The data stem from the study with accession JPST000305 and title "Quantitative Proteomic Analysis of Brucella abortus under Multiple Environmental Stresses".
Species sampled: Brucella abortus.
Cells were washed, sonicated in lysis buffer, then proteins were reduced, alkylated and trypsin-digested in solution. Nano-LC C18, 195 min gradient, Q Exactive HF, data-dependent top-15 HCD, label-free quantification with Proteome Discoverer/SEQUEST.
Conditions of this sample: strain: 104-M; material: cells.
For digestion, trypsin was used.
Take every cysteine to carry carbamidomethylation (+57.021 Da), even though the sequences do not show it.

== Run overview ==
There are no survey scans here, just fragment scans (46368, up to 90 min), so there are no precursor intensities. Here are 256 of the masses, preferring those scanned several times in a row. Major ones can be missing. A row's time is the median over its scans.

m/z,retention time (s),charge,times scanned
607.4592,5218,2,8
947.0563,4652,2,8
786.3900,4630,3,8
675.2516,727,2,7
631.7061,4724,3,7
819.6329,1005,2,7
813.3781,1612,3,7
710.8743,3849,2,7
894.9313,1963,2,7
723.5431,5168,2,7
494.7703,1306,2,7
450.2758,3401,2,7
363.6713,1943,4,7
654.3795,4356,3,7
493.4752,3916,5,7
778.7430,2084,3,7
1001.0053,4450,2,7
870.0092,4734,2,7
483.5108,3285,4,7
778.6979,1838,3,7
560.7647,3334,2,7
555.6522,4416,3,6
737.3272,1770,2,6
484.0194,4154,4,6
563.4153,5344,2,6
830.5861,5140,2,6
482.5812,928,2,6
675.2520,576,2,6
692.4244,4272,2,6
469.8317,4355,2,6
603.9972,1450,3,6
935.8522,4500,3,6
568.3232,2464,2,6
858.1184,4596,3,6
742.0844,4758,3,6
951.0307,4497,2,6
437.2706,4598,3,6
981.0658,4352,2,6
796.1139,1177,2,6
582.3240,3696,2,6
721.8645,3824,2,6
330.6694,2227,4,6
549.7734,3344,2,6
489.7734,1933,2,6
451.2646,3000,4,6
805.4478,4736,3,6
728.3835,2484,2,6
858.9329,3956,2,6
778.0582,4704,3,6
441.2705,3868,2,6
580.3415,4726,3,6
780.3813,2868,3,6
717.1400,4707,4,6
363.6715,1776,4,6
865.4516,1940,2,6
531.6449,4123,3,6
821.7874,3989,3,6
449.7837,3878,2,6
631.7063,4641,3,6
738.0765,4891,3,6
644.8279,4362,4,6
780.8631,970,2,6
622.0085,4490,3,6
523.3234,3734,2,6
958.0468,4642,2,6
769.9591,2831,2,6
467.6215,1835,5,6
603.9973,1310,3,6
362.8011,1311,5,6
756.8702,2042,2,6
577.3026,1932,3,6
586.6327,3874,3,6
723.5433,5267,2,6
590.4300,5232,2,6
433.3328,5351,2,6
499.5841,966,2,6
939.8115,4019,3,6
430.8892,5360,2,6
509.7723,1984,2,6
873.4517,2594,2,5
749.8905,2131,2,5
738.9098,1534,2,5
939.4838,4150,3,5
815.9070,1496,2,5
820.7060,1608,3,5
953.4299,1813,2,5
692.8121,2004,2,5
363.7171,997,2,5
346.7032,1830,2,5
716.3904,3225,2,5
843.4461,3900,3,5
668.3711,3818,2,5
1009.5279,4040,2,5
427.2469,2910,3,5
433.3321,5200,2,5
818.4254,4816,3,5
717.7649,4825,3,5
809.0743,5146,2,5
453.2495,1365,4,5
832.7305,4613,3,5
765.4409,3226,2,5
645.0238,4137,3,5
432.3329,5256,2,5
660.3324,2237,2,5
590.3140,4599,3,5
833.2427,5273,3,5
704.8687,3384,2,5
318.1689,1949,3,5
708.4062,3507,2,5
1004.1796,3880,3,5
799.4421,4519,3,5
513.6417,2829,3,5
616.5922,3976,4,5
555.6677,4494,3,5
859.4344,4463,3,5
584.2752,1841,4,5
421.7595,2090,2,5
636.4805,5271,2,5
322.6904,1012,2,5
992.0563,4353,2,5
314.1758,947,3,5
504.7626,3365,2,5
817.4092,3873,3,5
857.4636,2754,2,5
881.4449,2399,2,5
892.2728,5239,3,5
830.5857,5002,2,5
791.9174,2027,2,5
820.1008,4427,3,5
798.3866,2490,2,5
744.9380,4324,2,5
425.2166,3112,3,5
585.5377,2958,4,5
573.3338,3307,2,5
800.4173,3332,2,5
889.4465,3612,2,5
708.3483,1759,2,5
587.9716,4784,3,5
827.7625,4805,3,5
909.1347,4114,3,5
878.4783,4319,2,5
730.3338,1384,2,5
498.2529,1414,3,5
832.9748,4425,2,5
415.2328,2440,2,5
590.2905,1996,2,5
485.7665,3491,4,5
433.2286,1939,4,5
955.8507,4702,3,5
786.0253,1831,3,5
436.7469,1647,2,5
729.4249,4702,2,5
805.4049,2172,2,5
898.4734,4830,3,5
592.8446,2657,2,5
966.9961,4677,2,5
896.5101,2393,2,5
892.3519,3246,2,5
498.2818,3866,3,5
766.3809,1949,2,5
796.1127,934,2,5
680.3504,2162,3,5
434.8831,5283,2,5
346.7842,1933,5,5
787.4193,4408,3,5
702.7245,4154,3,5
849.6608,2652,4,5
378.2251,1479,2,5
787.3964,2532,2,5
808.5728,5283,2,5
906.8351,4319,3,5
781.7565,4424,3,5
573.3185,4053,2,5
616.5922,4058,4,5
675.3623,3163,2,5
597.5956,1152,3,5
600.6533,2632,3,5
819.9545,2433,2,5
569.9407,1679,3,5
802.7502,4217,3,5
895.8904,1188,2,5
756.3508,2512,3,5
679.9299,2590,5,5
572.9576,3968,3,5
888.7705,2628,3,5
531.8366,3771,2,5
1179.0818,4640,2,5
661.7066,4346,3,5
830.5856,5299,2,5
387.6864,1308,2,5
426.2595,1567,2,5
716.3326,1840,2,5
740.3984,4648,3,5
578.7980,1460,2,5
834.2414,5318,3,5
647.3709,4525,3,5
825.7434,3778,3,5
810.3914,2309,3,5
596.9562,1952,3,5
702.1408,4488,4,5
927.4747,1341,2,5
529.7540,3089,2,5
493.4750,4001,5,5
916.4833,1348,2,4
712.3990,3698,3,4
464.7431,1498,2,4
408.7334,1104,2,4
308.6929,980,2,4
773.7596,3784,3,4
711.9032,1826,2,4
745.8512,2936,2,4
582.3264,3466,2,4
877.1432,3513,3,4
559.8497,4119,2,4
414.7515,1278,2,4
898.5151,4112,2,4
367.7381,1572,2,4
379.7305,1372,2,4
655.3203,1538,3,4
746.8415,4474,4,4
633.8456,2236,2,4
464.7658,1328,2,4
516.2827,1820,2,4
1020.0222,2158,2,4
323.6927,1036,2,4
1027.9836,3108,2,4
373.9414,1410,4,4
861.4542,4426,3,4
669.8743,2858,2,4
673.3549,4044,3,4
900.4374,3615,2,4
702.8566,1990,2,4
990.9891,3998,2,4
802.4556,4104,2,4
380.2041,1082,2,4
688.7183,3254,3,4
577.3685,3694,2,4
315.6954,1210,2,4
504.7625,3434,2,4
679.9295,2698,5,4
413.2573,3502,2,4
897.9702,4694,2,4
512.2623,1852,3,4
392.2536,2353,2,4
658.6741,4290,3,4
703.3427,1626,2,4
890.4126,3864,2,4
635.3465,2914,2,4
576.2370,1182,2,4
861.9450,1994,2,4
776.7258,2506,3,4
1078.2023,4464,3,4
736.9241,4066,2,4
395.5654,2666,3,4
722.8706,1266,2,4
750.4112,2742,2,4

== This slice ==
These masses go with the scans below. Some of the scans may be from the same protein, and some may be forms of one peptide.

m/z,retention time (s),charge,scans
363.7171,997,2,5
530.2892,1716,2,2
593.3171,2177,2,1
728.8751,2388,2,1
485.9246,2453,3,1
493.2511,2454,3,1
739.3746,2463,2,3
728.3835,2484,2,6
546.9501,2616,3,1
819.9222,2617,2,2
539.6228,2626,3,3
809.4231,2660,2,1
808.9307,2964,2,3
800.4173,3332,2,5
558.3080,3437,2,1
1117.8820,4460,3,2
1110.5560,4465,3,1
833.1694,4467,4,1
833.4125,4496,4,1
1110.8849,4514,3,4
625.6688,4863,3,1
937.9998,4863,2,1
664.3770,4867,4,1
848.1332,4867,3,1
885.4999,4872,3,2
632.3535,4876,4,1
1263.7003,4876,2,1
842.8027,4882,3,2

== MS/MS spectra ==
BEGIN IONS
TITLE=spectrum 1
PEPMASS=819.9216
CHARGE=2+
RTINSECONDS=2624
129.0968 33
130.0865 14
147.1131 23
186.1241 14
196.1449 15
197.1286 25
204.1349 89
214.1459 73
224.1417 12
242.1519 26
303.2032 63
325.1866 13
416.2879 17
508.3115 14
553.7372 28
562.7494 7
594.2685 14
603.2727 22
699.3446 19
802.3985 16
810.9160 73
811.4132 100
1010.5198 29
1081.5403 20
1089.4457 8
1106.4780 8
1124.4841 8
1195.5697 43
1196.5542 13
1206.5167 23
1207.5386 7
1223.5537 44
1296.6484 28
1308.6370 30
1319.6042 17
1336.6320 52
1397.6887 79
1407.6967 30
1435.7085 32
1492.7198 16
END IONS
Putative peptide: QITTNAGEEASVIVGK and a sodium ion in place of a proton (+21.982 Da), position not fixed by the fragments
Chance of being right: 90%
Ion assignments: 147.1131: y1, 204.1349: y2, 303.2032: y3, 416.2879: y4, 1010.5198: y10, 1081.5403: y11, 1296.6484: y13, 1397.6887: y14, 699.3446: y14^2+, 242.1519: b2, 1124.4841: b11, 1223.5537: b12, 1336.6320: b13, 1435.7085: b14, 1492.7198: b15, 130.0865: y1-NH3, 186.1241: y2-H2O, 224.1417: b2-H2O, 325.1866: b3-H2O, 1106.4780: b11-H2O, 1206.5167: b12-NH3, 1319.6042: b13-NH3, 1308.6370: a13, 810.9160: precursor-H2O^2+, 811.4132: precursor-NH3^2+

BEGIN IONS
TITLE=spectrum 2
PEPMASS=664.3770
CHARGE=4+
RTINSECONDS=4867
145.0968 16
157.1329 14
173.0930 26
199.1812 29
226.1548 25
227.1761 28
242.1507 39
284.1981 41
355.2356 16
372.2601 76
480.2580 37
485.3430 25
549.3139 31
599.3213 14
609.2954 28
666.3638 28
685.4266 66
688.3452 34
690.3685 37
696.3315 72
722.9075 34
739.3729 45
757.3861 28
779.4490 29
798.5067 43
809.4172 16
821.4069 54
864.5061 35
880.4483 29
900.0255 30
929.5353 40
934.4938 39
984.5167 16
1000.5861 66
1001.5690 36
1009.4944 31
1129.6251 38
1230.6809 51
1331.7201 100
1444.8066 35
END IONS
Putative peptide: TALQNAASVAGLLITTEAMIAELPKK
Chance of being right: 99%
Ion assignments: 372.2601: y3, 485.3430: y4, 685.4266: y6, 798.5067: y7, 929.5353: y8, 1000.5861: y9, 1129.6251: y10, 1230.6809: y11, 1331.7201: y12, 666.3638: y12^2+, 1444.8066: y13, 722.9075: y13^2+, 779.4490: y14^2+, 864.5061: y16^2+, 900.0255: y17^2+, 173.0930: b2, 599.3213: b6, 757.3861: b8, 984.5167: b11, 355.2356: y3-NH3, 739.3729: b8-H2O, 145.0968: a2, 199.1812: LL-CO internal, 226.1548: PK internal, 227.1761: LL internal, 242.1507: LQ internal, 284.1981: GLL internal

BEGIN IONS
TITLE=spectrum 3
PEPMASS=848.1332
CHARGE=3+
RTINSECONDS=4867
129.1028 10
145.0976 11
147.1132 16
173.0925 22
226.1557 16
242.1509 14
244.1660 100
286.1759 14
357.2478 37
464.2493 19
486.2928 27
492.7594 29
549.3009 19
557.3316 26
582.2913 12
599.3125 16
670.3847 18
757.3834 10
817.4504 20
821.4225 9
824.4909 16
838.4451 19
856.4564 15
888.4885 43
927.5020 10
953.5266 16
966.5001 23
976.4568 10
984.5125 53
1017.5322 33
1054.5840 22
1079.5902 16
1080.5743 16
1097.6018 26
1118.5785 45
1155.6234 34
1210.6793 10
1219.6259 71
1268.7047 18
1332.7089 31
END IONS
Compared with scan 2, this peptide measures about 112.10 Da lighter. Shared peaks include scan 2's b2, b6, b8 and b11. Moved by the same mass: that scan's y8 to 817.4504 (y7 here), y9 to 888.4885 (y8 here), y10 to 1017.5322 (y9 here), y11 to 1118.5785 (y10 here), y12 to 1219.6259 (y11 here).
Putative peptide: TALQNAASVAGLLITTEAM(ox)IAELPK
Chance of being right: 99%
Ion assignments: 147.1132: y1, 244.1660: y2, 357.2478: y3, 486.2928: y4, 557.3316: y5, 817.4504: y7, 888.4885: y8, 1017.5322: y9, 1118.5785: y10, 1219.6259: y11, 1332.7089: y12, 173.0925: b2, 286.1759: b3, 599.3125: b6, 757.3834: b8, 856.4564: b9, 984.5125: b11, 1097.6018: b12, 1210.6793: b13, 129.1028: y1-H2O, 226.1557: y2-H2O, 824.4909: y8-CH4SO, 953.5266: y9-CH4SO, 1054.5840: y10-CH4SO, 1155.6234: y11-CH4SO, 1268.7047: y12-CH4SO, 582.2913: b6-NH3, 838.4451: b9-H2O, 966.5001: b11-H2O, 1079.5902: b12-H2O, 1080.5743: b12-NH3, 145.0976: a2, 242.1509: LQ internal

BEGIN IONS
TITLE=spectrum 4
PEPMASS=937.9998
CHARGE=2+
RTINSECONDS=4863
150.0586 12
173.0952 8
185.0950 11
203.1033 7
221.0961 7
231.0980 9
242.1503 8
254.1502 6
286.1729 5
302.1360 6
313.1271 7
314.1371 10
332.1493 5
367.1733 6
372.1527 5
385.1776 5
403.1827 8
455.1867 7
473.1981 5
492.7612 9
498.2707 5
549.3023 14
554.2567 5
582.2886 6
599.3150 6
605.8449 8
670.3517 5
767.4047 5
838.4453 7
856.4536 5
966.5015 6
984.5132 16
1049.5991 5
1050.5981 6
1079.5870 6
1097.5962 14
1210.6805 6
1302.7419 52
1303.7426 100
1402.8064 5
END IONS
Compared with scan 2, the neutral mass is about 779.49 Da lighter. Shared peaks include scan 2's b6 and b11. Moved by the same mass: that scan's y9 to 221.0961 (y2 here).
Putative peptide: TALQNAASVAGLLITTEAM
Chance of being right: 99%
Ion assignments: 150.0586: y1, 221.0961: y2, 286.1729: b3, 599.3150: b6, 670.3517: b7, 856.4536: b9, 984.5132: b11, 1097.5962: b12, 1210.6805: b13, 582.2886: b6-NH3, 838.4453: b9-H2O, 966.5015: b11-H2O, 1079.5870: b12-H2O, 242.1503: AGL internal, 302.1360: TEA internal, 403.1827: TTEA internal

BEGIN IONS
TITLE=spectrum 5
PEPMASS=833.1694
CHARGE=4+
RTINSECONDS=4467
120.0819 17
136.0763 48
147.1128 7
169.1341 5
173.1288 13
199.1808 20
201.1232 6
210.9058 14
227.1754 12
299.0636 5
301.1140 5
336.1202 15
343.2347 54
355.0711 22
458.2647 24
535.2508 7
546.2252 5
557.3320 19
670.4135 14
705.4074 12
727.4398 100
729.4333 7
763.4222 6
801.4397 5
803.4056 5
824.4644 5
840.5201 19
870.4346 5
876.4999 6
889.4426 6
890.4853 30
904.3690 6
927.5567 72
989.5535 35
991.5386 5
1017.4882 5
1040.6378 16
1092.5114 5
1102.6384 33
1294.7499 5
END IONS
Putative peptide: ILENTSETFGYNTANGEYGDLISLGIVDPVK
Chance of being right: 90%
Ion assignments: 147.1128: y1, 343.2347: y3, 458.2647: y4, 557.3320: y5, 670.4135: y6, 727.4398: y7, 840.5201: y8, 927.5567: y9, 1040.6378: y10, 227.1754: b2, 1092.5114: b10, 870.4346: b8-H2O, 1017.4882: b9-H2O, 199.1808: a2, 173.1288: IS-CO internal, 201.1232: IS internal, 301.1140: NGE internal, 336.1202: YGD internal, 120.0819: Imm-F, 136.0763: Imm-Y

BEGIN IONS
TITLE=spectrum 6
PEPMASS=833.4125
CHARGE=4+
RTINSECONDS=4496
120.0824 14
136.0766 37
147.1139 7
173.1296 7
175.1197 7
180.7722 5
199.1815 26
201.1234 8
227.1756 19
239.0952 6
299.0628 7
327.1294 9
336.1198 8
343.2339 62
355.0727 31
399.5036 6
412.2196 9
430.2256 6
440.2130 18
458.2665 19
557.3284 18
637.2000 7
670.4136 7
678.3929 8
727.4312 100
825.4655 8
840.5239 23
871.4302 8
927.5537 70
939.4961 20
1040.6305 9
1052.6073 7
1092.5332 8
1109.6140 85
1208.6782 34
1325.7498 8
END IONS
Against scan 5, the neutral mass is about 0.97 Da heavier. The peaks in common include scan 5's y3, y4, y5, y6, y7, y8, y9 and y10.
Putative peptide: ILENTSETFGYNTAN(deam)GEYGDLISLGIVDPVK
Chance of being right: 65%
Close rivals: ILENTSETFGYN(deam)TANGEYGDLISLGIVDPVK (15%); ILEN(deam)TSETFGYNTANGEYGDLISLGIVDPVK (10%)
Ion assignments, taking the likeliest candidate: 147.1139: y1, 343.2339: y3, 458.2665: y4, 557.3284: y5, 670.4136: y6, 727.4312: y7, 840.5239: y8, 927.5537: y9, 1040.6305: y10, 1325.7498: y13, 227.1756: b2, 1092.5332: b10, 199.1815: a2, 173.1296: IS-CO internal, 201.1234: IS internal, 336.1198: YGD internal, 120.0824: Imm-F, 136.0766: Imm-Y

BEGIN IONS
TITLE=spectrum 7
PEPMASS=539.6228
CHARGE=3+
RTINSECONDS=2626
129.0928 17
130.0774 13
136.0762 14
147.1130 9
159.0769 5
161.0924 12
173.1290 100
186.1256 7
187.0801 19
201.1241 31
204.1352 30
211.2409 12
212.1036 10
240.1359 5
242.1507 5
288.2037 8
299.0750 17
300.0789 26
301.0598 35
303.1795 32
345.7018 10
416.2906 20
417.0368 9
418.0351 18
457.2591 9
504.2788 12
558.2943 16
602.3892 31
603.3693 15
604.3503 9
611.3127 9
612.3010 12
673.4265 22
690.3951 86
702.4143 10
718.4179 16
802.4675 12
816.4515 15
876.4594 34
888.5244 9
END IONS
Relative to scan 1, the neutral mass is about 21.98 Da lighter. Shared peaks include that scan's b2, y1, y2 and y4.
Putative peptide: QITTNAGEEASVIVGK
Chance of being right: 99%
Ion assignments: 147.1130: y1, 204.1352: y2, 416.2906: y4, 602.3892: y6, 673.4265: y7, 802.4675: y8, 242.1507: b2, 558.2943: b5, 186.1256: y2-H2O, 457.2591: y9-H2O^2+, 611.3127: b6-H2O, 612.3010: b6-NH3

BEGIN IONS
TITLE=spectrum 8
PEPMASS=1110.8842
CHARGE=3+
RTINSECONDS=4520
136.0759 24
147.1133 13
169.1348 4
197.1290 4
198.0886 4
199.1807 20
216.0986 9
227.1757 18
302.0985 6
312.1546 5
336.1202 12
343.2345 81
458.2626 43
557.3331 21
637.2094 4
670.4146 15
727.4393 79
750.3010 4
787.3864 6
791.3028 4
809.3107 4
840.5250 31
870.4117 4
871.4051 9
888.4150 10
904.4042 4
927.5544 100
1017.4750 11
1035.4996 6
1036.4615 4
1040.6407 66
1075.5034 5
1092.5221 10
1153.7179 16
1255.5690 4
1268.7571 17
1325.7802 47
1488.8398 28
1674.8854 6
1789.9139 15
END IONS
Against scan 5, this peptide measures about 0.98 Da heavier. Recurring here: scan 5's y3, y4, y5, y6, y7, y8, y9 and y10.
Putative peptide: ILENTSETFGYNTAN(deam)GEYGDLISLGIVDPVK
Chance of being right: 85%
Ion assignments: 147.1133: y1, 343.2345: y3, 458.2626: y4, 557.3331: y5, 670.4146: y6, 727.4393: y7, 840.5250: y8, 927.5544: y9, 1040.6407: y10, 1153.7179: y11, 1268.7571: y12, 1325.7802: y13, 1488.8398: y14, 1674.8854: y16, 1789.9139: y17, 227.1757: b2, 787.3864: b7, 1035.4996: b9, 1092.5221: b10, 1255.5690: b11, 870.4117: b8-H2O, 871.4051: b8-NH3, 1017.4750: b9-H2O, 1075.5034: b10-NH3, 199.1807: a2, 169.1348: PV-CO internal, 197.1290: PV internal, 198.0886: NT-H2O internal, 216.0986: NT internal, 302.0985: N(deam)GE internal, 312.1546: VDP internal, 336.1202: YGD internal, 136.0759: Imm-Y

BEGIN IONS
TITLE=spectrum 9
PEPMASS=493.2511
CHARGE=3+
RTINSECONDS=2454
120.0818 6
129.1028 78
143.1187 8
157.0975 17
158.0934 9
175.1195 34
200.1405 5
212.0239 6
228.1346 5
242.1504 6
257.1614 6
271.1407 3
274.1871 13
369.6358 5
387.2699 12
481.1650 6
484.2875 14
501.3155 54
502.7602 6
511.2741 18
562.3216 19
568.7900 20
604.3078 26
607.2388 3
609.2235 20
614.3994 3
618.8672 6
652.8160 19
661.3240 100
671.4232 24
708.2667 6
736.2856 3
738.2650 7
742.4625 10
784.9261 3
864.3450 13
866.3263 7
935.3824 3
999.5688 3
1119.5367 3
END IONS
Putative peptide: GVNADQEAGINIVR and a sodium ion in place of a proton (+21.982 Da), position not fixed by the fragments
Chance of being right: 90%
Ion assignments: 175.1195: y1, 274.1871: y2, 387.2699: y3, 501.3155: y4, 614.3994: y5, 671.4232: y6, 742.4625: y7, 999.5688: y9, 568.7900: y10^2+, 604.3078: y11^2+, 661.3240: y12^2+, 157.0975: b2, 271.1407: b3, 607.2388: b6, 736.2856: b7, 864.3450: b9, 158.0934: y1-NH3, 257.1614: y2-NH3, 484.2875: y4-NH3, 1119.5367: y10-NH3, 652.8160: y12-NH3^2+, 129.1028: a2, 200.1405: IN-CO internal, 228.1346: IN internal, 242.1504: AGI internal

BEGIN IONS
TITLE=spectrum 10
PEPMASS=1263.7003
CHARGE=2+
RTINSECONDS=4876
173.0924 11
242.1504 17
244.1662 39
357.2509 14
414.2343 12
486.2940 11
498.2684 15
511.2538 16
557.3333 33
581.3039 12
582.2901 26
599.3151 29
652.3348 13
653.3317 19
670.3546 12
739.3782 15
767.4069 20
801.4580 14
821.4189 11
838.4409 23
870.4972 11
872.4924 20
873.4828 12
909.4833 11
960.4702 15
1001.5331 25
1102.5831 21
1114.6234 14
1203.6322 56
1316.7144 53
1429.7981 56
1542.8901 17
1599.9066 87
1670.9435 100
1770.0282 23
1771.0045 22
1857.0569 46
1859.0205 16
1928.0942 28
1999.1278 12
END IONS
Compared with scan 3, this peptide measures about 15.99 Da lighter. Shared peaks include scan 3's b2, b6, y2, y3, y4 and y5. Shifted by that mass: scan 3's y7 to 801.4580, y8 to 872.4924, y9 to 1001.5331, y10 to 1102.5831, y11 to 1203.6322.
Putative peptide: TALQNAASVAGLLITTEAMIAELPK
Chance of being right: 99%
Ion assignments: 244.1662: y2, 357.2509: y3, 486.2940: y4, 557.3333: y5, 801.4580: y7, 872.4924: y8, 1001.5331: y9, 1102.5831: y10, 1203.6322: y11, 1316.7144: y12, 1429.7981: y13, 1542.8901: y14, 1599.9066: y15, 1670.9435: y16, 1770.0282: y17, 1857.0569: y18, 1928.0942: y19, 1999.1278: y20, 173.0924: b2, 414.2343: b4, 599.3151: b6, 670.3546: b7, 511.2538: b5-NH3, 581.3039: b6-H2O, 582.2901: b6-NH3, 652.3348: b7-H2O, 653.3317: b7-NH3, 739.3782: b8-H2O, 838.4409: b9-H2O, 909.4833: b10-H2O, 242.1504: LQ internal

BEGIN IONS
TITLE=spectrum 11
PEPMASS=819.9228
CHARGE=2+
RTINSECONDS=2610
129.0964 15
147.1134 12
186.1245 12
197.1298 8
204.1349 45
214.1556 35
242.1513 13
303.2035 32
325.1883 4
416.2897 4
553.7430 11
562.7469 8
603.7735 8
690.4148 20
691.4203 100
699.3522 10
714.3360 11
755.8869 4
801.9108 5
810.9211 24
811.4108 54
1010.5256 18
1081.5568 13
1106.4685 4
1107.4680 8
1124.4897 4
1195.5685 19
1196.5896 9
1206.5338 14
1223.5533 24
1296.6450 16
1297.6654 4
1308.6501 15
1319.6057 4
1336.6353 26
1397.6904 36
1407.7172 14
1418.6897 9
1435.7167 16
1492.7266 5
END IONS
Same precursor as scan 1 and at about the same time. Recurring here: that scan's y2, y3, y4, y10, y11, y13, y14 and y14^2+.
Putative peptide: QITTNAGEEASVIVGK + a sodium ion in place of a proton (+21.982 Da) (site open)
Chance of being right: 90%
Ion assignments: 147.1134: y1, 204.1349: y2, 303.2035: y3, 416.2897: y4, 1010.5256: y10, 1081.5568: y11, 1296.6450: y13, 1397.6904: y14, 699.3522: y14^2+, 755.8869: y15^2+, 242.1513: b2, 1124.4897: b11, 1223.5533: b12, 1336.6353: b13, 1435.7167: b14, 1492.7266: b15, 186.1245: y2-H2O, 325.1883: b3-H2O, 1106.4685: b11-H2O, 1107.4680: b11-NH3, 1206.5338: b12-NH3, 1319.6057: b13-NH3, 1418.6897: b14-NH3, 214.1556: a2, 1195.5685: a12, 1308.6501: a13, 1407.7172: a14, 810.9211: precursor-H2O^2+, 811.4108: precursor-NH3^2+

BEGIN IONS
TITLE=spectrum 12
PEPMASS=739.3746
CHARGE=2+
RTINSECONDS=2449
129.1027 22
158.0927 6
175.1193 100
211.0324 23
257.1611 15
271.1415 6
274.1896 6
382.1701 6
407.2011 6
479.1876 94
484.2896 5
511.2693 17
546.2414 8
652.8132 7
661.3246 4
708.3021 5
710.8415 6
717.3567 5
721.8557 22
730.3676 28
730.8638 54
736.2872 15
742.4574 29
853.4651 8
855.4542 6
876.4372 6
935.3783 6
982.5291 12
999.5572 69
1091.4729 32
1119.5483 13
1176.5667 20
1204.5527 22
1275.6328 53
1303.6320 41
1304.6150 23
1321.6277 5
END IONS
Same neutral mass as scan 9, in a different charge state and at about the same time. Shared peaks include scan 9's b3, b7, y1, y2, y7, y9 and y12^2+.
Putative peptide: GVNADQEAGINIVR and a sodium ion in place of a proton (+21.982 Da), position not fixed by the fragments
Chance of being right: 90%
Ion assignments: 175.1193: y1, 274.1896: y2, 742.4574: y7, 999.5572: y9, 1321.6277: y12, 661.3246: y12^2+, 271.1415: b3, 479.1876: b5, 736.2872: b7, 1091.4729: b11, 1204.5527: b12, 1303.6320: b13, 158.0927: y1-NH3, 257.1611: y2-NH3, 484.2896: y4-NH3, 982.5291: y9-NH3, 1119.5483: y10-NH3, 1304.6150: y12-NH3, 652.8132: y12-NH3^2+, 129.1027: a2, 1176.5667: a12, 1275.6328: a13, 730.3676: precursor-H2O^2+, 730.8638: precursor-NH3^2+

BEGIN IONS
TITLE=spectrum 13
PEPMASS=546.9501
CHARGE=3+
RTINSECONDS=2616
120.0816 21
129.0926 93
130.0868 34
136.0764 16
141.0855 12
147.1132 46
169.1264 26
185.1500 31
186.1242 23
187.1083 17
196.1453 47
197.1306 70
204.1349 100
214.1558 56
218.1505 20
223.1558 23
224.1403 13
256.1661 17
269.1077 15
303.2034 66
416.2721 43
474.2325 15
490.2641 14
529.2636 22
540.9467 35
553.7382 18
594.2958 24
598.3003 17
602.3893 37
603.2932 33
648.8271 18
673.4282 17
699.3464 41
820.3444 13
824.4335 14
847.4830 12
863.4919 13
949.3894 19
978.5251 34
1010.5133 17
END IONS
The same neutral mass as scan 1, at another charge and at about the same time. A modification may sit on another residue here, which would move the fragments between the two sites. The peaks in common include that scan's y1, y2, y3, y10 and y14^2+.
Putative peptide: QITTNAGEEASVIVGK, carrying a sodium ion in place of a proton (+21.982 Da) at an undetermined site
Chance of being right: 90%
Ion assignments: 147.1132: y1, 204.1349: y2, 303.2034: y3, 602.3893: y6, 673.4282: y7, 1010.5133: y10, 598.3003: y12^2+, 648.8271: y13^2+, 699.3464: y14^2+, 130.0868: y1-NH3, 186.1242: y2-H2O, 187.1083: y2-NH3, 224.1403: b2-H2O, 949.3894: b9-NH3, 214.1558: a2, 540.9467: precursor-H2O^3+

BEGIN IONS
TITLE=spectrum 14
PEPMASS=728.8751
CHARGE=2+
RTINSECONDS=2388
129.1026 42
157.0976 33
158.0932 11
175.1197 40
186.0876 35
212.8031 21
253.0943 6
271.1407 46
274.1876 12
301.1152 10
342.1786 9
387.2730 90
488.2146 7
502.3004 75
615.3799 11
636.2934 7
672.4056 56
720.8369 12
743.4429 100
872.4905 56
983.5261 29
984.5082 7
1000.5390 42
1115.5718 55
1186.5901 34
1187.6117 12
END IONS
Against scan 9, this peptide measures about 21.00 Da lighter. Shared peaks include that scan's b2, b3, y1, y2 and y3.
Putative peptide: GVNADQEAGIN(deam)IVR
Chance of being right: 99%
Ion assignments: 175.1197: y1, 274.1876: y2, 387.2730: y3, 502.3004: y4, 615.3799: y5, 672.4056: y6, 743.4429: y7, 872.4905: y8, 1000.5390: y9, 1115.5718: y10, 157.0976: b2, 271.1407: b3, 342.1786: b4, 158.0932: y1-NH3, 983.5261: y9-NH3, 129.1026: a2, 186.0876: NA internal, 301.1152: NAD internal

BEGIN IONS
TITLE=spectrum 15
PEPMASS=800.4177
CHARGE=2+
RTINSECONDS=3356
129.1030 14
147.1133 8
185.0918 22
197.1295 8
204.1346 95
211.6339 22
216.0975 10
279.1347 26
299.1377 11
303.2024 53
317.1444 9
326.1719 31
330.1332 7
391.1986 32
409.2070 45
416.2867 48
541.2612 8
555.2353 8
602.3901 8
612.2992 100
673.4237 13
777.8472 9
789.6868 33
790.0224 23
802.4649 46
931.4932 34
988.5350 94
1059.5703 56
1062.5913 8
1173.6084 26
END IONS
Relative to scan 7, the neutral mass is about 17.03 Da lighter. Recurring here: that scan's y1, y2, y4, y6, y7 and y8. Shifted by that mass: scan 7's b5 to 541.2612.
Putative peptide: (pyro)-QITTNAGEEASVIVGK
Chance of being right: 99%
Ion assignments: 147.1133: y1, 204.1346: y2, 303.2024: y3, 416.2867: y4, 602.3901: y6, 673.4237: y7, 802.4649: y8, 988.5350: y10, 1059.5703: y11, 1173.6084: y12, 326.1719: b3, 541.2612: b5, 612.2992: b6, 129.1030: y1-H2O, 409.2070: b4-H2O, 197.1295: a2, 216.0975: TN internal, 299.1377: TTN-H2O internal, 317.1444: TTN internal

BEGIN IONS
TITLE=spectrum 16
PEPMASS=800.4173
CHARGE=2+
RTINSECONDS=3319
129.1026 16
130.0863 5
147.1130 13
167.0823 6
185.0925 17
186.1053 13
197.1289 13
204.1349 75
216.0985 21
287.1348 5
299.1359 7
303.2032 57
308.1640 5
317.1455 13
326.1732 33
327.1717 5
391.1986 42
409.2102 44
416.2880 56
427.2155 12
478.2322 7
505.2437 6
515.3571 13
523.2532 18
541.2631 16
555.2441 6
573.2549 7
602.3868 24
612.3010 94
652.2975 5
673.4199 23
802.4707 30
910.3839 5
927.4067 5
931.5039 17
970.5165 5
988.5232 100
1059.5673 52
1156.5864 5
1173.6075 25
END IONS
The same precursor as scan 15. Recurring here: scan 15's y3, y4, y6, y7, y8, y10, y11 and y12.
Putative peptide: (pyro)-QITTNAGEEASVIVGK
Chance of being right: 99%
Ion assignments: 147.1130: y1, 204.1349: y2, 303.2032: y3, 416.2880: y4, 515.3571: y5, 602.3868: y6, 673.4199: y7, 802.4707: y8, 931.5039: y9, 988.5232: y10, 1059.5673: y11, 1173.6075: y12, 326.1732: b3, 427.2155: b4, 541.2631: b5, 612.3010: b6, 927.4067: b9, 129.1026: y1-H2O, 130.0863: y1-NH3, 970.5165: y10-H2O, 1156.5864: y12-NH3, 308.1640: b3-H2O, 409.2102: b4-H2O, 523.2532: b5-H2O, 652.2975: b7-NH3, 910.3839: b9-NH3, 197.1289: a2, 216.0985: TN internal, 287.1348: TNA internal, 299.1359: TTN-H2O internal, 317.1455: TTN internal

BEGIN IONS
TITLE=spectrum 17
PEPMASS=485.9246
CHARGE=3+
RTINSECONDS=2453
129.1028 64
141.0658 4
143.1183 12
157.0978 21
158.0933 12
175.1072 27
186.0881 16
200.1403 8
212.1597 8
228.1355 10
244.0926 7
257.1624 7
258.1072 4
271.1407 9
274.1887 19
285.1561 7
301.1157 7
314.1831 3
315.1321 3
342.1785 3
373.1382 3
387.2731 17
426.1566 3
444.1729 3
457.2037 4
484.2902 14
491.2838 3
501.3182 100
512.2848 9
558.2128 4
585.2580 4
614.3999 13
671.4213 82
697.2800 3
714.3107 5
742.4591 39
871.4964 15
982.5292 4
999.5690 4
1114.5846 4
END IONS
Against scan 14, this peptide measures about 0.98 Da lighter. The peaks in common include that scan's b2, b3, b4, y2 and y3. Moved by the same mass: scan 14's y4 to 501.3182, y5 to 614.3999, y6 to 671.4213, y7 to 742.4591, y8 to 871.4964.
Putative peptide: GVNADQEAGINIVR
Chance of being right: 99%
Ion assignments: 274.1887: y2, 387.2731: y3, 501.3182: y4, 614.3999: y5, 671.4213: y6, 742.4591: y7, 871.4964: y8, 999.5690: y9, 1114.5846: y10, 157.0978: b2, 271.1407: b3, 342.1785: b4, 457.2037: b5, 585.2580: b6, 714.3107: b7, 158.0933: y1-NH3, 257.1624: y2-NH3, 484.2902: y4-NH3, 982.5292: y9-NH3, 491.2838: y9-H2O^2+, 697.2800: b7-NH3, 129.1028: a2, 314.1831: a4, 186.0881: NA internal, 200.1403: IN-CO internal, 228.1355: IN internal, 244.0926: DQ internal, 258.1072: QE internal, 285.1561: VNA internal, 301.1157: NAD internal, 315.1321: ADQ internal, 373.1382: DQE internal, 444.1729: ADQE internal

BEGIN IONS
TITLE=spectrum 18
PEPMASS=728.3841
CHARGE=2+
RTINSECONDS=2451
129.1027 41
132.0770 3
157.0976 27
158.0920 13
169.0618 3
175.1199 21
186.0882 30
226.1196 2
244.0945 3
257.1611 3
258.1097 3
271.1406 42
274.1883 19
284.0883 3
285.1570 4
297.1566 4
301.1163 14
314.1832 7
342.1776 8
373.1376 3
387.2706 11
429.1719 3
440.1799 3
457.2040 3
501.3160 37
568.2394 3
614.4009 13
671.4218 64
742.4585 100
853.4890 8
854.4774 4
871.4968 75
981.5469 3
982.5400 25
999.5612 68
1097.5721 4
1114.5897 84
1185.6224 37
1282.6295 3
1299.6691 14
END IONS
Same neutral mass as scan 17, in a different charge state and at about the same time. The peaks in common include scan 17's y3, y4, y5, y6, y7, y8, y9 and y10.
Putative peptide: GVNADQEAGINIVR
Chance of being right: 99%
Ion assignments: 175.1199: y1, 274.1883: y2, 387.2706: y3, 501.3160: y4, 614.4009: y5, 671.4218: y6, 742.4585: y7, 871.4968: y8, 999.5612: y9, 1114.5897: y10, 1185.6224: y11, 1299.6691: y12, 157.0976: b2, 271.1406: b3, 342.1776: b4, 457.2040: b5, 158.0920: y1-NH3, 257.1611: y2-NH3, 853.4890: y8-H2O, 854.4774: y8-NH3, 981.5469: y9-H2O, 982.5400: y9-NH3, 440.1799: b5-NH3, 568.2394: b6-NH3, 129.1027: a2, 314.1832: a4, 186.0882: NA internal, 244.0945: DQ internal, 258.1097: QE internal, 285.1570: VNA internal, 301.1163: NAD internal, 373.1376: DQE internal, 429.1719: NADQ internal

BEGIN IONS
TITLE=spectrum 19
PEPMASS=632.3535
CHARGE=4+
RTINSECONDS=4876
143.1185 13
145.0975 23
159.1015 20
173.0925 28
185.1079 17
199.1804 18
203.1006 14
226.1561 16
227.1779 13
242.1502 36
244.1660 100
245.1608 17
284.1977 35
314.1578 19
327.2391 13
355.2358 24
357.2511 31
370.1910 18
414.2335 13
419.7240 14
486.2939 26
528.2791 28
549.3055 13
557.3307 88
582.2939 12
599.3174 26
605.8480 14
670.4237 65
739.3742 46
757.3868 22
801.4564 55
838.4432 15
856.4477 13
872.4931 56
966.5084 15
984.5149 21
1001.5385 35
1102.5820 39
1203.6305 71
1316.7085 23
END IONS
Same neutral mass as scan 10, in a different charge state and at about the same time. The peaks in common include that scan's y4, y5, y7, y8, y9, y10, y11 and y12.
Putative peptide: TALQNAASVAGLLITTEAMIAELPK
Chance of being right: 99%
Ion assignments: 244.1660: y2, 357.2511: y3, 486.2939: y4, 557.3307: y5, 801.4564: y7, 872.4931: y8, 1001.5385: y9, 1102.5820: y10, 1203.6305: y11, 1316.7085: y12, 173.0925: b2, 414.2335: b4, 528.2791: b5, 599.3174: b6, 757.3868: b8, 856.4477: b9, 984.5149: b11, 226.1561: y2-H2O, 582.2939: b6-NH3, 739.3742: b8-H2O, 838.4432: b9-H2O, 966.5084: b11-H2O, 145.0975: a2, 199.1804: LL-CO internal, 227.1779: LL internal, 242.1502: LQ internal, 284.1977: GLL internal, 355.2358: AGLL internal

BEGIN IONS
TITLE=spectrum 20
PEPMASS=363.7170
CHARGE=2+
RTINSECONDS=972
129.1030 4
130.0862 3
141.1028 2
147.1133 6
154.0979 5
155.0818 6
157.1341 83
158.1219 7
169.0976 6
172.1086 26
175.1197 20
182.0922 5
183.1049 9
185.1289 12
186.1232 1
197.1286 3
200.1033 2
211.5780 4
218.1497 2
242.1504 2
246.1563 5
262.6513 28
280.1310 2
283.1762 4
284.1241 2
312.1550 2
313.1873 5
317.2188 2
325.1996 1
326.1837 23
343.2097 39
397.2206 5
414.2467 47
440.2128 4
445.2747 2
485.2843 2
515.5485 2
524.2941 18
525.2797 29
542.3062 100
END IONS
Putative peptide: AIQAPAR
Chance of being right: 99%
Ion assignments: 175.1197: y1, 246.1563: y2, 343.2097: y3, 414.2467: y4, 542.3062: y5, 185.1289: b2, 313.1873: b3, 325.1996: y3-H2O, 326.1837: y3-NH3, 397.2206: y4-NH3, 525.2797: y5-NH3, 157.1341: a2, 141.1028: AP-CO internal, 169.0976: AP internal, 172.1086: QA-CO internal, 200.1033: QA internal, 242.1504: IQ internal

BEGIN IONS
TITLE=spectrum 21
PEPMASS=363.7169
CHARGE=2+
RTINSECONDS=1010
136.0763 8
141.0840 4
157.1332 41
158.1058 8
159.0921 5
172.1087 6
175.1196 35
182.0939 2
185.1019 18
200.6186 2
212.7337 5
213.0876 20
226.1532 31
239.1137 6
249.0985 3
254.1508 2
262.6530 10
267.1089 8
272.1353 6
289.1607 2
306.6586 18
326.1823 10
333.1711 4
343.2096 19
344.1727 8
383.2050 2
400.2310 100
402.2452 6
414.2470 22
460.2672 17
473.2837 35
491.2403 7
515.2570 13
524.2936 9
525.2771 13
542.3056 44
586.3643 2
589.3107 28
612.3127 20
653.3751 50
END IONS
The same precursor as scan 20. The peaks in common include that scan's y1, y3, y4 and y5.
Putative peptide: AIQAPAR
Chance of being right: 98%
Ion assignments: 175.1196: y1, 343.2096: y3, 414.2470: y4, 542.3056: y5, 326.1823: y3-NH3, 525.2771: y5-NH3, 157.1332: a2

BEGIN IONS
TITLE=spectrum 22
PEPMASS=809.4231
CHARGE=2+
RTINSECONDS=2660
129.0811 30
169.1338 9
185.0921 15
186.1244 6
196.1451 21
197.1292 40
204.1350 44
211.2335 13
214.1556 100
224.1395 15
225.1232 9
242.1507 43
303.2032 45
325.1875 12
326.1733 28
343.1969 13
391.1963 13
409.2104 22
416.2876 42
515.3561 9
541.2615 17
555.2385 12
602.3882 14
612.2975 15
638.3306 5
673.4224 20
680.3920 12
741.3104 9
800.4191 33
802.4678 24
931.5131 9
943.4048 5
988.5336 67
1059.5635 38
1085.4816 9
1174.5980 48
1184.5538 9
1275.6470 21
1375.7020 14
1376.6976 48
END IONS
Against scan 7, the neutral mass is about 0.99 Da heavier. The peaks in common include scan 7's b2, y2, y4, y6, y7 and y8.
Putative peptide: QITTN(deam)AGEEASVIVGK
Chance of being right: 99%
Ion assignments: 204.1350: y2, 303.2032: y3, 416.2876: y4, 515.3561: y5, 602.3882: y6, 673.4224: y7, 802.4678: y8, 931.5131: y9, 988.5336: y10, 1059.5635: y11, 1174.5980: y12, 1275.6470: y13, 638.3306: y13^2+, 1376.6976: y14, 242.1507: b2, 343.1969: b3, 186.1244: y2-H2O, 224.1395: b2-H2O, 225.1232: b2-NH3, 325.1875: b3-H2O, 326.1733: b3-NH3, 541.2615: b5-H2O, 612.2975: b6-H2O, 1085.4816: b11-H2O, 1184.5538: b12-H2O, 214.1556: a2, 800.4191: precursor-H2O^2+

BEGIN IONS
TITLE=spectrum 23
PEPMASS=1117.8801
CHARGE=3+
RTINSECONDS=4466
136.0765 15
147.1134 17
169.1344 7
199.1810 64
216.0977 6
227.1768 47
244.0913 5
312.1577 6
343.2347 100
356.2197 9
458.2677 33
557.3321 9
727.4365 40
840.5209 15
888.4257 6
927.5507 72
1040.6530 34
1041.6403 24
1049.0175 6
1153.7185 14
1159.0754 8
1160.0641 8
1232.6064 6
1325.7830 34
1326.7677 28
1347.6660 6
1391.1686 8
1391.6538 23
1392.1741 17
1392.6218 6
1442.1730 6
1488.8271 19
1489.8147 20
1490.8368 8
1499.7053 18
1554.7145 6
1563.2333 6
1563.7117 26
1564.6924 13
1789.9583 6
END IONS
Against scan 5, this peptide measures about 21.97 Da heavier. The peaks in common include that scan's y1, y3, y4, y5, y7, y8, y9 and y10.
Putative peptide: ILENTSETFGYNTANGEYGDLISLGIVDPVK plus a sodium ion in place of a proton (+21.982 Da), site not determined
Chance of being right: 90%
Ion assignments: 147.1134: y1, 343.2347: y3, 458.2677: y4, 557.3321: y5, 727.4365: y7, 840.5209: y8, 927.5507: y9, 1040.6530: y10, 1153.7185: y11, 1325.7830: y13, 1488.8271: y14, 1049.0175: y20^2+, 1159.0754: y22^2+, 1232.6064: y23^2+, 1347.6660: y25^2+, 1391.1686: y26^2+, 1563.2333: y29^2+, 227.1768: b2, 356.2197: b3, 888.4257: b8, 1554.7145: y29-NH3^2+, 199.1810: a2, 216.0977: NT internal, 244.0913: EN internal, 312.1577: VDP internal, 136.0765: Imm-Y

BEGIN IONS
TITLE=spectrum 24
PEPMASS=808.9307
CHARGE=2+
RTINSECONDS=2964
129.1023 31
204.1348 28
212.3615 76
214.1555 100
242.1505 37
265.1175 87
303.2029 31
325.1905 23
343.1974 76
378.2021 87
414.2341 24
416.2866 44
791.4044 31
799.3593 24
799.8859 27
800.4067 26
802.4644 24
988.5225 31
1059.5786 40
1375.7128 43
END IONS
Same neutral mass as scan 7, at another charge, but 6 min later. The peaks in common include that scan's b2, y2, y4 and y8.
Putative peptide: QITTNAGEEASVIVGK
Chance of being right: 99%
Ion assignments: 204.1348: y2, 303.2029: y3, 416.2866: y4, 802.4644: y8, 988.5225: y10, 1059.5786: y11, 1375.7128: y14, 242.1505: b2, 343.1974: b3, 129.1023: y1-H2O, 325.1905: b3-H2O, 214.1555: a2, 800.4067: precursor-NH3^2+

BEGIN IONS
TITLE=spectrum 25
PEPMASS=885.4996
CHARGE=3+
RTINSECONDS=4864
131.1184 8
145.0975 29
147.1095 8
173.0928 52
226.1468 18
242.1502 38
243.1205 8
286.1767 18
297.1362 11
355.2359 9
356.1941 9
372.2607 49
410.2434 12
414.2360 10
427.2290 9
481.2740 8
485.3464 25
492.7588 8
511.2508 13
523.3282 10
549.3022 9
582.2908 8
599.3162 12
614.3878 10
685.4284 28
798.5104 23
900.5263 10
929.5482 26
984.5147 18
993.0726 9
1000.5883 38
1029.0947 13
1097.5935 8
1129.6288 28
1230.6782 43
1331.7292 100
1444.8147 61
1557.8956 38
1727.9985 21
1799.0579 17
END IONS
The same neutral mass as scan 2, at another charge and at about the same time. Recurring here: scan 2's y6, y7, y8, y9, y10, y11, y12 and y13.
Putative peptide: TALQNAASVAGLLITTEAMIAELPKK
Chance of being right: 99%
Ion assignments: 372.2607: y3, 485.3464: y4, 614.3878: y5, 685.4284: y6, 798.5104: y7, 929.5482: y8, 1000.5883: y9, 1129.6288: y10, 1230.6782: y11, 1331.7292: y12, 1444.8147: y13, 1557.8956: y14, 1727.9985: y16, 993.0726: y19^2+, 173.0928: b2, 286.1767: b3, 414.2360: b4, 599.3162: b6, 984.5147: b11, 1097.5935: b12, 355.2359: y3-NH3, 511.2508: b5-NH3, 582.2908: b6-NH3, 145.0975: a2, 242.1502: LQ internal, 356.1941: LQN internal, 427.2290: ALQN internal

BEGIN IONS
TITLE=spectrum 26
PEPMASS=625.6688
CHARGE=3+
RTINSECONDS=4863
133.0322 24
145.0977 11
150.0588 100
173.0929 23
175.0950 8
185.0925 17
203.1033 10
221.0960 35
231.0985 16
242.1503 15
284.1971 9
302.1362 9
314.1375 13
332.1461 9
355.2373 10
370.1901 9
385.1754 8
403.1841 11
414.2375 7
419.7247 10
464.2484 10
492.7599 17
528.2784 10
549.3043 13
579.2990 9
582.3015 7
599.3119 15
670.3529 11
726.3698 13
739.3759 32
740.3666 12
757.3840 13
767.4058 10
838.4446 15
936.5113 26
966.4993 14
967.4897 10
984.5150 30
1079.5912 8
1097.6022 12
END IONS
Same neutral mass as scan 4, at another charge and at about the same time. Shared peaks include scan 4's b6, b7, b11, b12, y1 and y2.
Putative peptide: TALQNAASVAGLLITTEAM
Chance of being right: 99%
Ion assignments: 150.0588: y1, 221.0960: y2, 173.0929: b2, 414.2375: b4, 528.2784: b5, 599.3119: b6, 670.3529: b7, 757.3840: b8, 984.5150: b11, 1097.6022: b12, 739.3759: b8-H2O, 740.3666: b8-NH3, 838.4446: b9-H2O, 966.4993: b11-H2O, 967.4897: b11-NH3, 1079.5912: b12-H2O, 145.0977: a2, 185.0925: TT-H2O internal, 203.1033: TT internal, 231.0985: TE internal, 242.1503: LQ internal, 284.1971: GLL internal, 302.1362: TEA internal, 314.1375: TTE-H2O internal, 332.1461: TTE internal, 355.2373: AGLL internal, 403.1841: TTEA internal

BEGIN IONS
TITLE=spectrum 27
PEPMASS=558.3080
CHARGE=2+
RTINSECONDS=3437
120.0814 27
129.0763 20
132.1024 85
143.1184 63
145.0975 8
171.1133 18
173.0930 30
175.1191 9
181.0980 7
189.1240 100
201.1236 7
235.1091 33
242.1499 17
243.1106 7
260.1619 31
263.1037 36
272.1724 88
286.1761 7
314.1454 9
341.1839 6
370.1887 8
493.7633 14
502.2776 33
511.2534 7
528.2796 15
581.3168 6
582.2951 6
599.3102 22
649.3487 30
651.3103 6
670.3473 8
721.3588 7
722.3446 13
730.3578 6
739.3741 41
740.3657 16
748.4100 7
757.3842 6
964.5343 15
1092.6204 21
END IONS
Compared with scan 26, this peptide measures about 759.38 Da lighter. Shared peaks include scan 26's b2, b5, b6, b7 and b8.
Putative peptide: TALQNAASVAGL
Chance of being right: 99%
Ion assignments: 132.1024: y1, 189.1240: y2, 260.1619: y3, 173.0930: b2, 286.1761: b3, 528.2796: b5, 599.3102: b6, 670.3473: b7, 757.3842: b8, 171.1133: y2-H2O, 242.1499: y3-H2O, 511.2534: b5-NH3, 582.2951: b6-NH3, 739.3741: b8-H2O, 740.3657: b8-NH3, 145.0975: a2, 243.1106: QN internal, 314.1454: QNA internal

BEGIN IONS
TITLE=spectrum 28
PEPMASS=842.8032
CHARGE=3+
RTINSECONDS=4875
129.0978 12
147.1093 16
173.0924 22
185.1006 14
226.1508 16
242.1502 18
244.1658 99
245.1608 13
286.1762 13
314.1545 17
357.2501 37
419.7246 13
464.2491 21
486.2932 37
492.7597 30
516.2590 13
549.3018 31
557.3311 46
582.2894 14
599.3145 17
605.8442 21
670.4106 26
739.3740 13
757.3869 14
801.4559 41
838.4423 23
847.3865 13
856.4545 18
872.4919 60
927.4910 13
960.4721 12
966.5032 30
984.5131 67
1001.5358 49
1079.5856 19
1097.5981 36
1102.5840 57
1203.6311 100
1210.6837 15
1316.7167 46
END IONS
Same neutral mass as scan 10, in a different charge state and at about the same time. The peaks in common include that scan's y4, y5, y7, y8, y9, y10, y11 and y12.
Putative peptide: TALQNAASVAGLLITTEAMIAELPK
Chance of being right: 99%
Ion assignments: 244.1658: y2, 357.2501: y3, 486.2932: y4, 557.3311: y5, 670.4106: y6, 801.4559: y7, 872.4919: y8, 1001.5358: y9, 1102.5840: y10, 1203.6311: y11, 1316.7167: y12, 173.0924: b2, 286.1762: b3, 599.3145: b6, 757.3869: b8, 856.4545: b9, 927.4910: b10, 984.5131: b11, 1097.5981: b12, 1210.6837: b13, 492.7597: y9-NH3^2+, 582.2894: b6-NH3, 739.3740: b8-H2O, 838.4423: b9-H2O, 966.5032: b11-H2O, 1079.5856: b12-H2O, 242.1502: LQ internal

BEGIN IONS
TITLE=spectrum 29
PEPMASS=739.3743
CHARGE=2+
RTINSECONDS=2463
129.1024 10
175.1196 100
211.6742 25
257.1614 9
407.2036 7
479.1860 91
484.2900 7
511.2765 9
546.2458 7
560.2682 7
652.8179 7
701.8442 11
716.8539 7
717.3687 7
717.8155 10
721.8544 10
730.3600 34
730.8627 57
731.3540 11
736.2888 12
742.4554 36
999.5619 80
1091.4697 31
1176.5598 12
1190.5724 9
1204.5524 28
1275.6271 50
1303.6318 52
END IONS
Putative peptide: GVNADQEAGINIVR with a sodium ion in place of a proton (+21.982 Da); the site is not settled
Chance of being right: 40%
Ion assignments: 175.1196: y1, 742.4554: y7, 999.5619: y9, 479.1860: b5, 736.2888: b7, 1091.4697: b11, 1204.5524: b12, 1303.6318: b13, 257.1614: y2-NH3, 484.2900: y4-NH3, 560.2682: y10-NH3^2+, 1190.5724: y11-NH3, 652.8179: y12-NH3^2+, 701.8442: y13-H2O^2+, 129.1024: a2, 1176.5598: a12, 1275.6271: a13, 730.3600: precursor-H2O^2+, 730.8627: precursor-NH3^2+

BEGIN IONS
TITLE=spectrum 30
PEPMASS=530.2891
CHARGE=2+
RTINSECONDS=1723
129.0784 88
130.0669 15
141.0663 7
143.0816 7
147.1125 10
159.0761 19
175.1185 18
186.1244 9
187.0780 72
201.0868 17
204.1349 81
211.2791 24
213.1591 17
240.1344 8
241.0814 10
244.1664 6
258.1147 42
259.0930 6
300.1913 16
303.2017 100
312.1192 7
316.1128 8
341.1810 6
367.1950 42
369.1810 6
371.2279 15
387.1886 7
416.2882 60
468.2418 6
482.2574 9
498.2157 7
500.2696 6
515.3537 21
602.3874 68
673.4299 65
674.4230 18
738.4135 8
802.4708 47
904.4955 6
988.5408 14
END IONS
Relative to scan 7, this peptide measures about 557.28 Da lighter. Shared peaks include scan 7's y1, y2, y4, y6, y7 and y8.
Putative peptide: AGEEASVIVGK
Chance of being right: 99%
Ion assignments: 147.1125: y1, 204.1349: y2, 303.2017: y3, 416.2882: y4, 515.3537: y5, 602.3874: y6, 673.4299: y7, 802.4708: y8, 988.5408: y10, 186.1244: y2-H2O, 141.0663: AS-H2O internal, 159.0761: AS internal, 201.0868: EA internal, 213.1591: VI internal, 241.0814: EE-H2O internal, 259.0930: EE internal, 300.1913: SVI internal, 316.1128: GEE internal, 371.2279: ASVI internal, 387.1886: EASV internal

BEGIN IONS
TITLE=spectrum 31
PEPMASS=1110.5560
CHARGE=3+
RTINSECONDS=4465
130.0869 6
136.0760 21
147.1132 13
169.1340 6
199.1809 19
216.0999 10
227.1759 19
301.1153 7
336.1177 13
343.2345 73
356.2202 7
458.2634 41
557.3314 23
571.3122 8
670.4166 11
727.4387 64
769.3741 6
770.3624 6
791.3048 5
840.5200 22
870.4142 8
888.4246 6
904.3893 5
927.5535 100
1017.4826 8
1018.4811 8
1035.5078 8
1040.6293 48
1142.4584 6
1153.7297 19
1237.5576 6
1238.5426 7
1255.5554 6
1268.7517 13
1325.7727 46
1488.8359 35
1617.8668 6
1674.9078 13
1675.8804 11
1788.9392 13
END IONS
The same neutral mass as scan 5, at another charge and at about the same time. Recurring here: that scan's y3, y4, y5, y6, y7, y8, y9 and y10.
Putative peptide: ILENTSETFGYNTANGEYGDLISLGIVDPVK
Chance of being right: 99%
Ion assignments: 147.1132: y1, 343.2345: y3, 458.2634: y4, 557.3314: y5, 670.4166: y6, 727.4387: y7, 840.5200: y8, 927.5535: y9, 1040.6293: y10, 1153.7297: y11, 1268.7517: y12, 1325.7727: y13, 1488.8359: y14, 1617.8668: y15, 1674.9078: y16, 1788.9392: y17, 227.1759: b2, 356.2202: b3, 571.3122: b5, 888.4246: b8, 1035.5078: b9, 130.0869: y1-NH3, 769.3741: b7-H2O, 770.3624: b7-NH3, 870.4142: b8-H2O, 1017.4826: b9-H2O, 1018.4811: b9-NH3, 199.1809: a2, 216.0999: NT internal, 301.1153: NGE internal, 336.1177: YGD internal, 136.0760: Imm-Y

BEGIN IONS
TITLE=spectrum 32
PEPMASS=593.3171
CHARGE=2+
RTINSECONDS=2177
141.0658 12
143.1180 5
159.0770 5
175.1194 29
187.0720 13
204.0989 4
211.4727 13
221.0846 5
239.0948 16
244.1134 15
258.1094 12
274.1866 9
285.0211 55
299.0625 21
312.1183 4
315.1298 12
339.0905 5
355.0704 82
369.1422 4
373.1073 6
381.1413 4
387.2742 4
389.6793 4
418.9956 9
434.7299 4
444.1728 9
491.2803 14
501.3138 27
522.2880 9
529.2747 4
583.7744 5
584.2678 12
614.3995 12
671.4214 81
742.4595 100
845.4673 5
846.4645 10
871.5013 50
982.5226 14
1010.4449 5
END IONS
Compared with scan 17, this peptide measures about 270.13 Da lighter. Shared peaks include scan 17's y2, y3, y4, y5, y6, y7 and y8. Moved by the same mass: scan 17's b5 to 187.0720 (b2 here), b6 to 315.1298 (b3 here), b7 to 444.1728 (b4 here).
Putative peptide: ADQEAGINIVR
Chance of being right: 99%
Ion assignments: 175.1194: y1, 274.1866: y2, 387.2742: y3, 501.3138: y4, 614.3995: y5, 671.4214: y6, 742.4595: y7, 871.5013: y8, 187.0720: b2, 315.1298: b3, 444.1728: b4, 491.2803: y9-H2O^2+, 159.0770: a2, 258.1094: QE internal

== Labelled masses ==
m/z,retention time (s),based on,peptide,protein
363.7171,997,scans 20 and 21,AIQAPAR,groEL
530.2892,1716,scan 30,AGEEASVIVGK,groEL
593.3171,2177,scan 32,ADQEAGINIVR,groEL
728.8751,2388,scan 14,GVNADQEAGIN(deam)IVR,groEL
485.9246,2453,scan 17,GVNADQEAGINIVR,groEL
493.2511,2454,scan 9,"GVNADQEAGINIVR plus a sodium ion in place of a proton (+21.982 Da), site not determined",groEL
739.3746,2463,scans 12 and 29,"GVNADQEAGINIVR, carrying a sodium ion in place of a proton (+21.982 Da) at an undetermined site",groEL
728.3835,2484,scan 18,GVNADQEAGINIVR,groEL
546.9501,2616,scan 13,"QITTNAGEEASVIVGK plus a sodium ion in place of a proton (+21.982 Da), site not determined",groEL
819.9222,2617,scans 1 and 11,QITTNAGEEASVIVGK with a sodium ion in place of a proton (+21.982 Da); the site is not settled,groEL
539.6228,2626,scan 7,QITTNAGEEASVIVGK,groEL
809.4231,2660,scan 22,QITTN(deam)AGEEASVIVGK,groEL
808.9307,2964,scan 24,QITTNAGEEASVIVGK,groEL
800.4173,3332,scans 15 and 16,(pyro)-QITTNAGEEASVIVGK,groEL
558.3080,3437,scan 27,TALQNAASVAGL,groEL
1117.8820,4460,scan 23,ILENTSETFGYNTANGEYGDLISLGIVDPVK + a sodium ion in place of a proton (+21.982 Da) (site open),groEL
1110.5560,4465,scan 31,ILENTSETFGYNTANGEYGDLISLGIVDPVK,groEL
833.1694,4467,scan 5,ILENTSETFGYNTANGEYGDLISLGIVDPVK,groEL
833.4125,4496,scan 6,ILENTSETFGYNTAN(deam)GEYGDLISLGIVDPVK (uncertain),groEL
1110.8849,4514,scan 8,ILENTSETFGYNTAN(deam)GEYGDLISLGIVDPVK,groEL
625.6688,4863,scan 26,TALQNAASVAGLLITTEAM,groEL
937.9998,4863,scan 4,TALQNAASVAGLLITTEAM,groEL
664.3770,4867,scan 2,TALQNAASVAGLLITTEAMIAELPKK,groEL
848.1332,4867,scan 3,TALQNAASVAGLLITTEAM(ox)IAELPK,groEL
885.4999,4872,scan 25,TALQNAASVAGLLITTEAMIAELPKK,groEL
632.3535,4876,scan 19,TALQNAASVAGLLITTEAMIAELPK,groEL
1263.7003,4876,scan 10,TALQNAASVAGLLITTEAMIAELPK,groEL
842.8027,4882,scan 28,TALQNAASVAGLLITTEAMIAELPK,groEL

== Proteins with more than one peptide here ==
- Scans 1, 2, 3, 4, 5, 6, 7, 8, 9, 10, 11, 12, 13, 14, 15, 16, 17, 18, 19, 20, 21, 22, 23, 24, 25, 26, 27, 28, 30, 31 and 32: 10 peptides of Chaperonin GroEL (groEL, P0CB35). These scans cover residues 430-443, 445-498 and 502-527 of its 546 residues. Scan 29 may belong here too.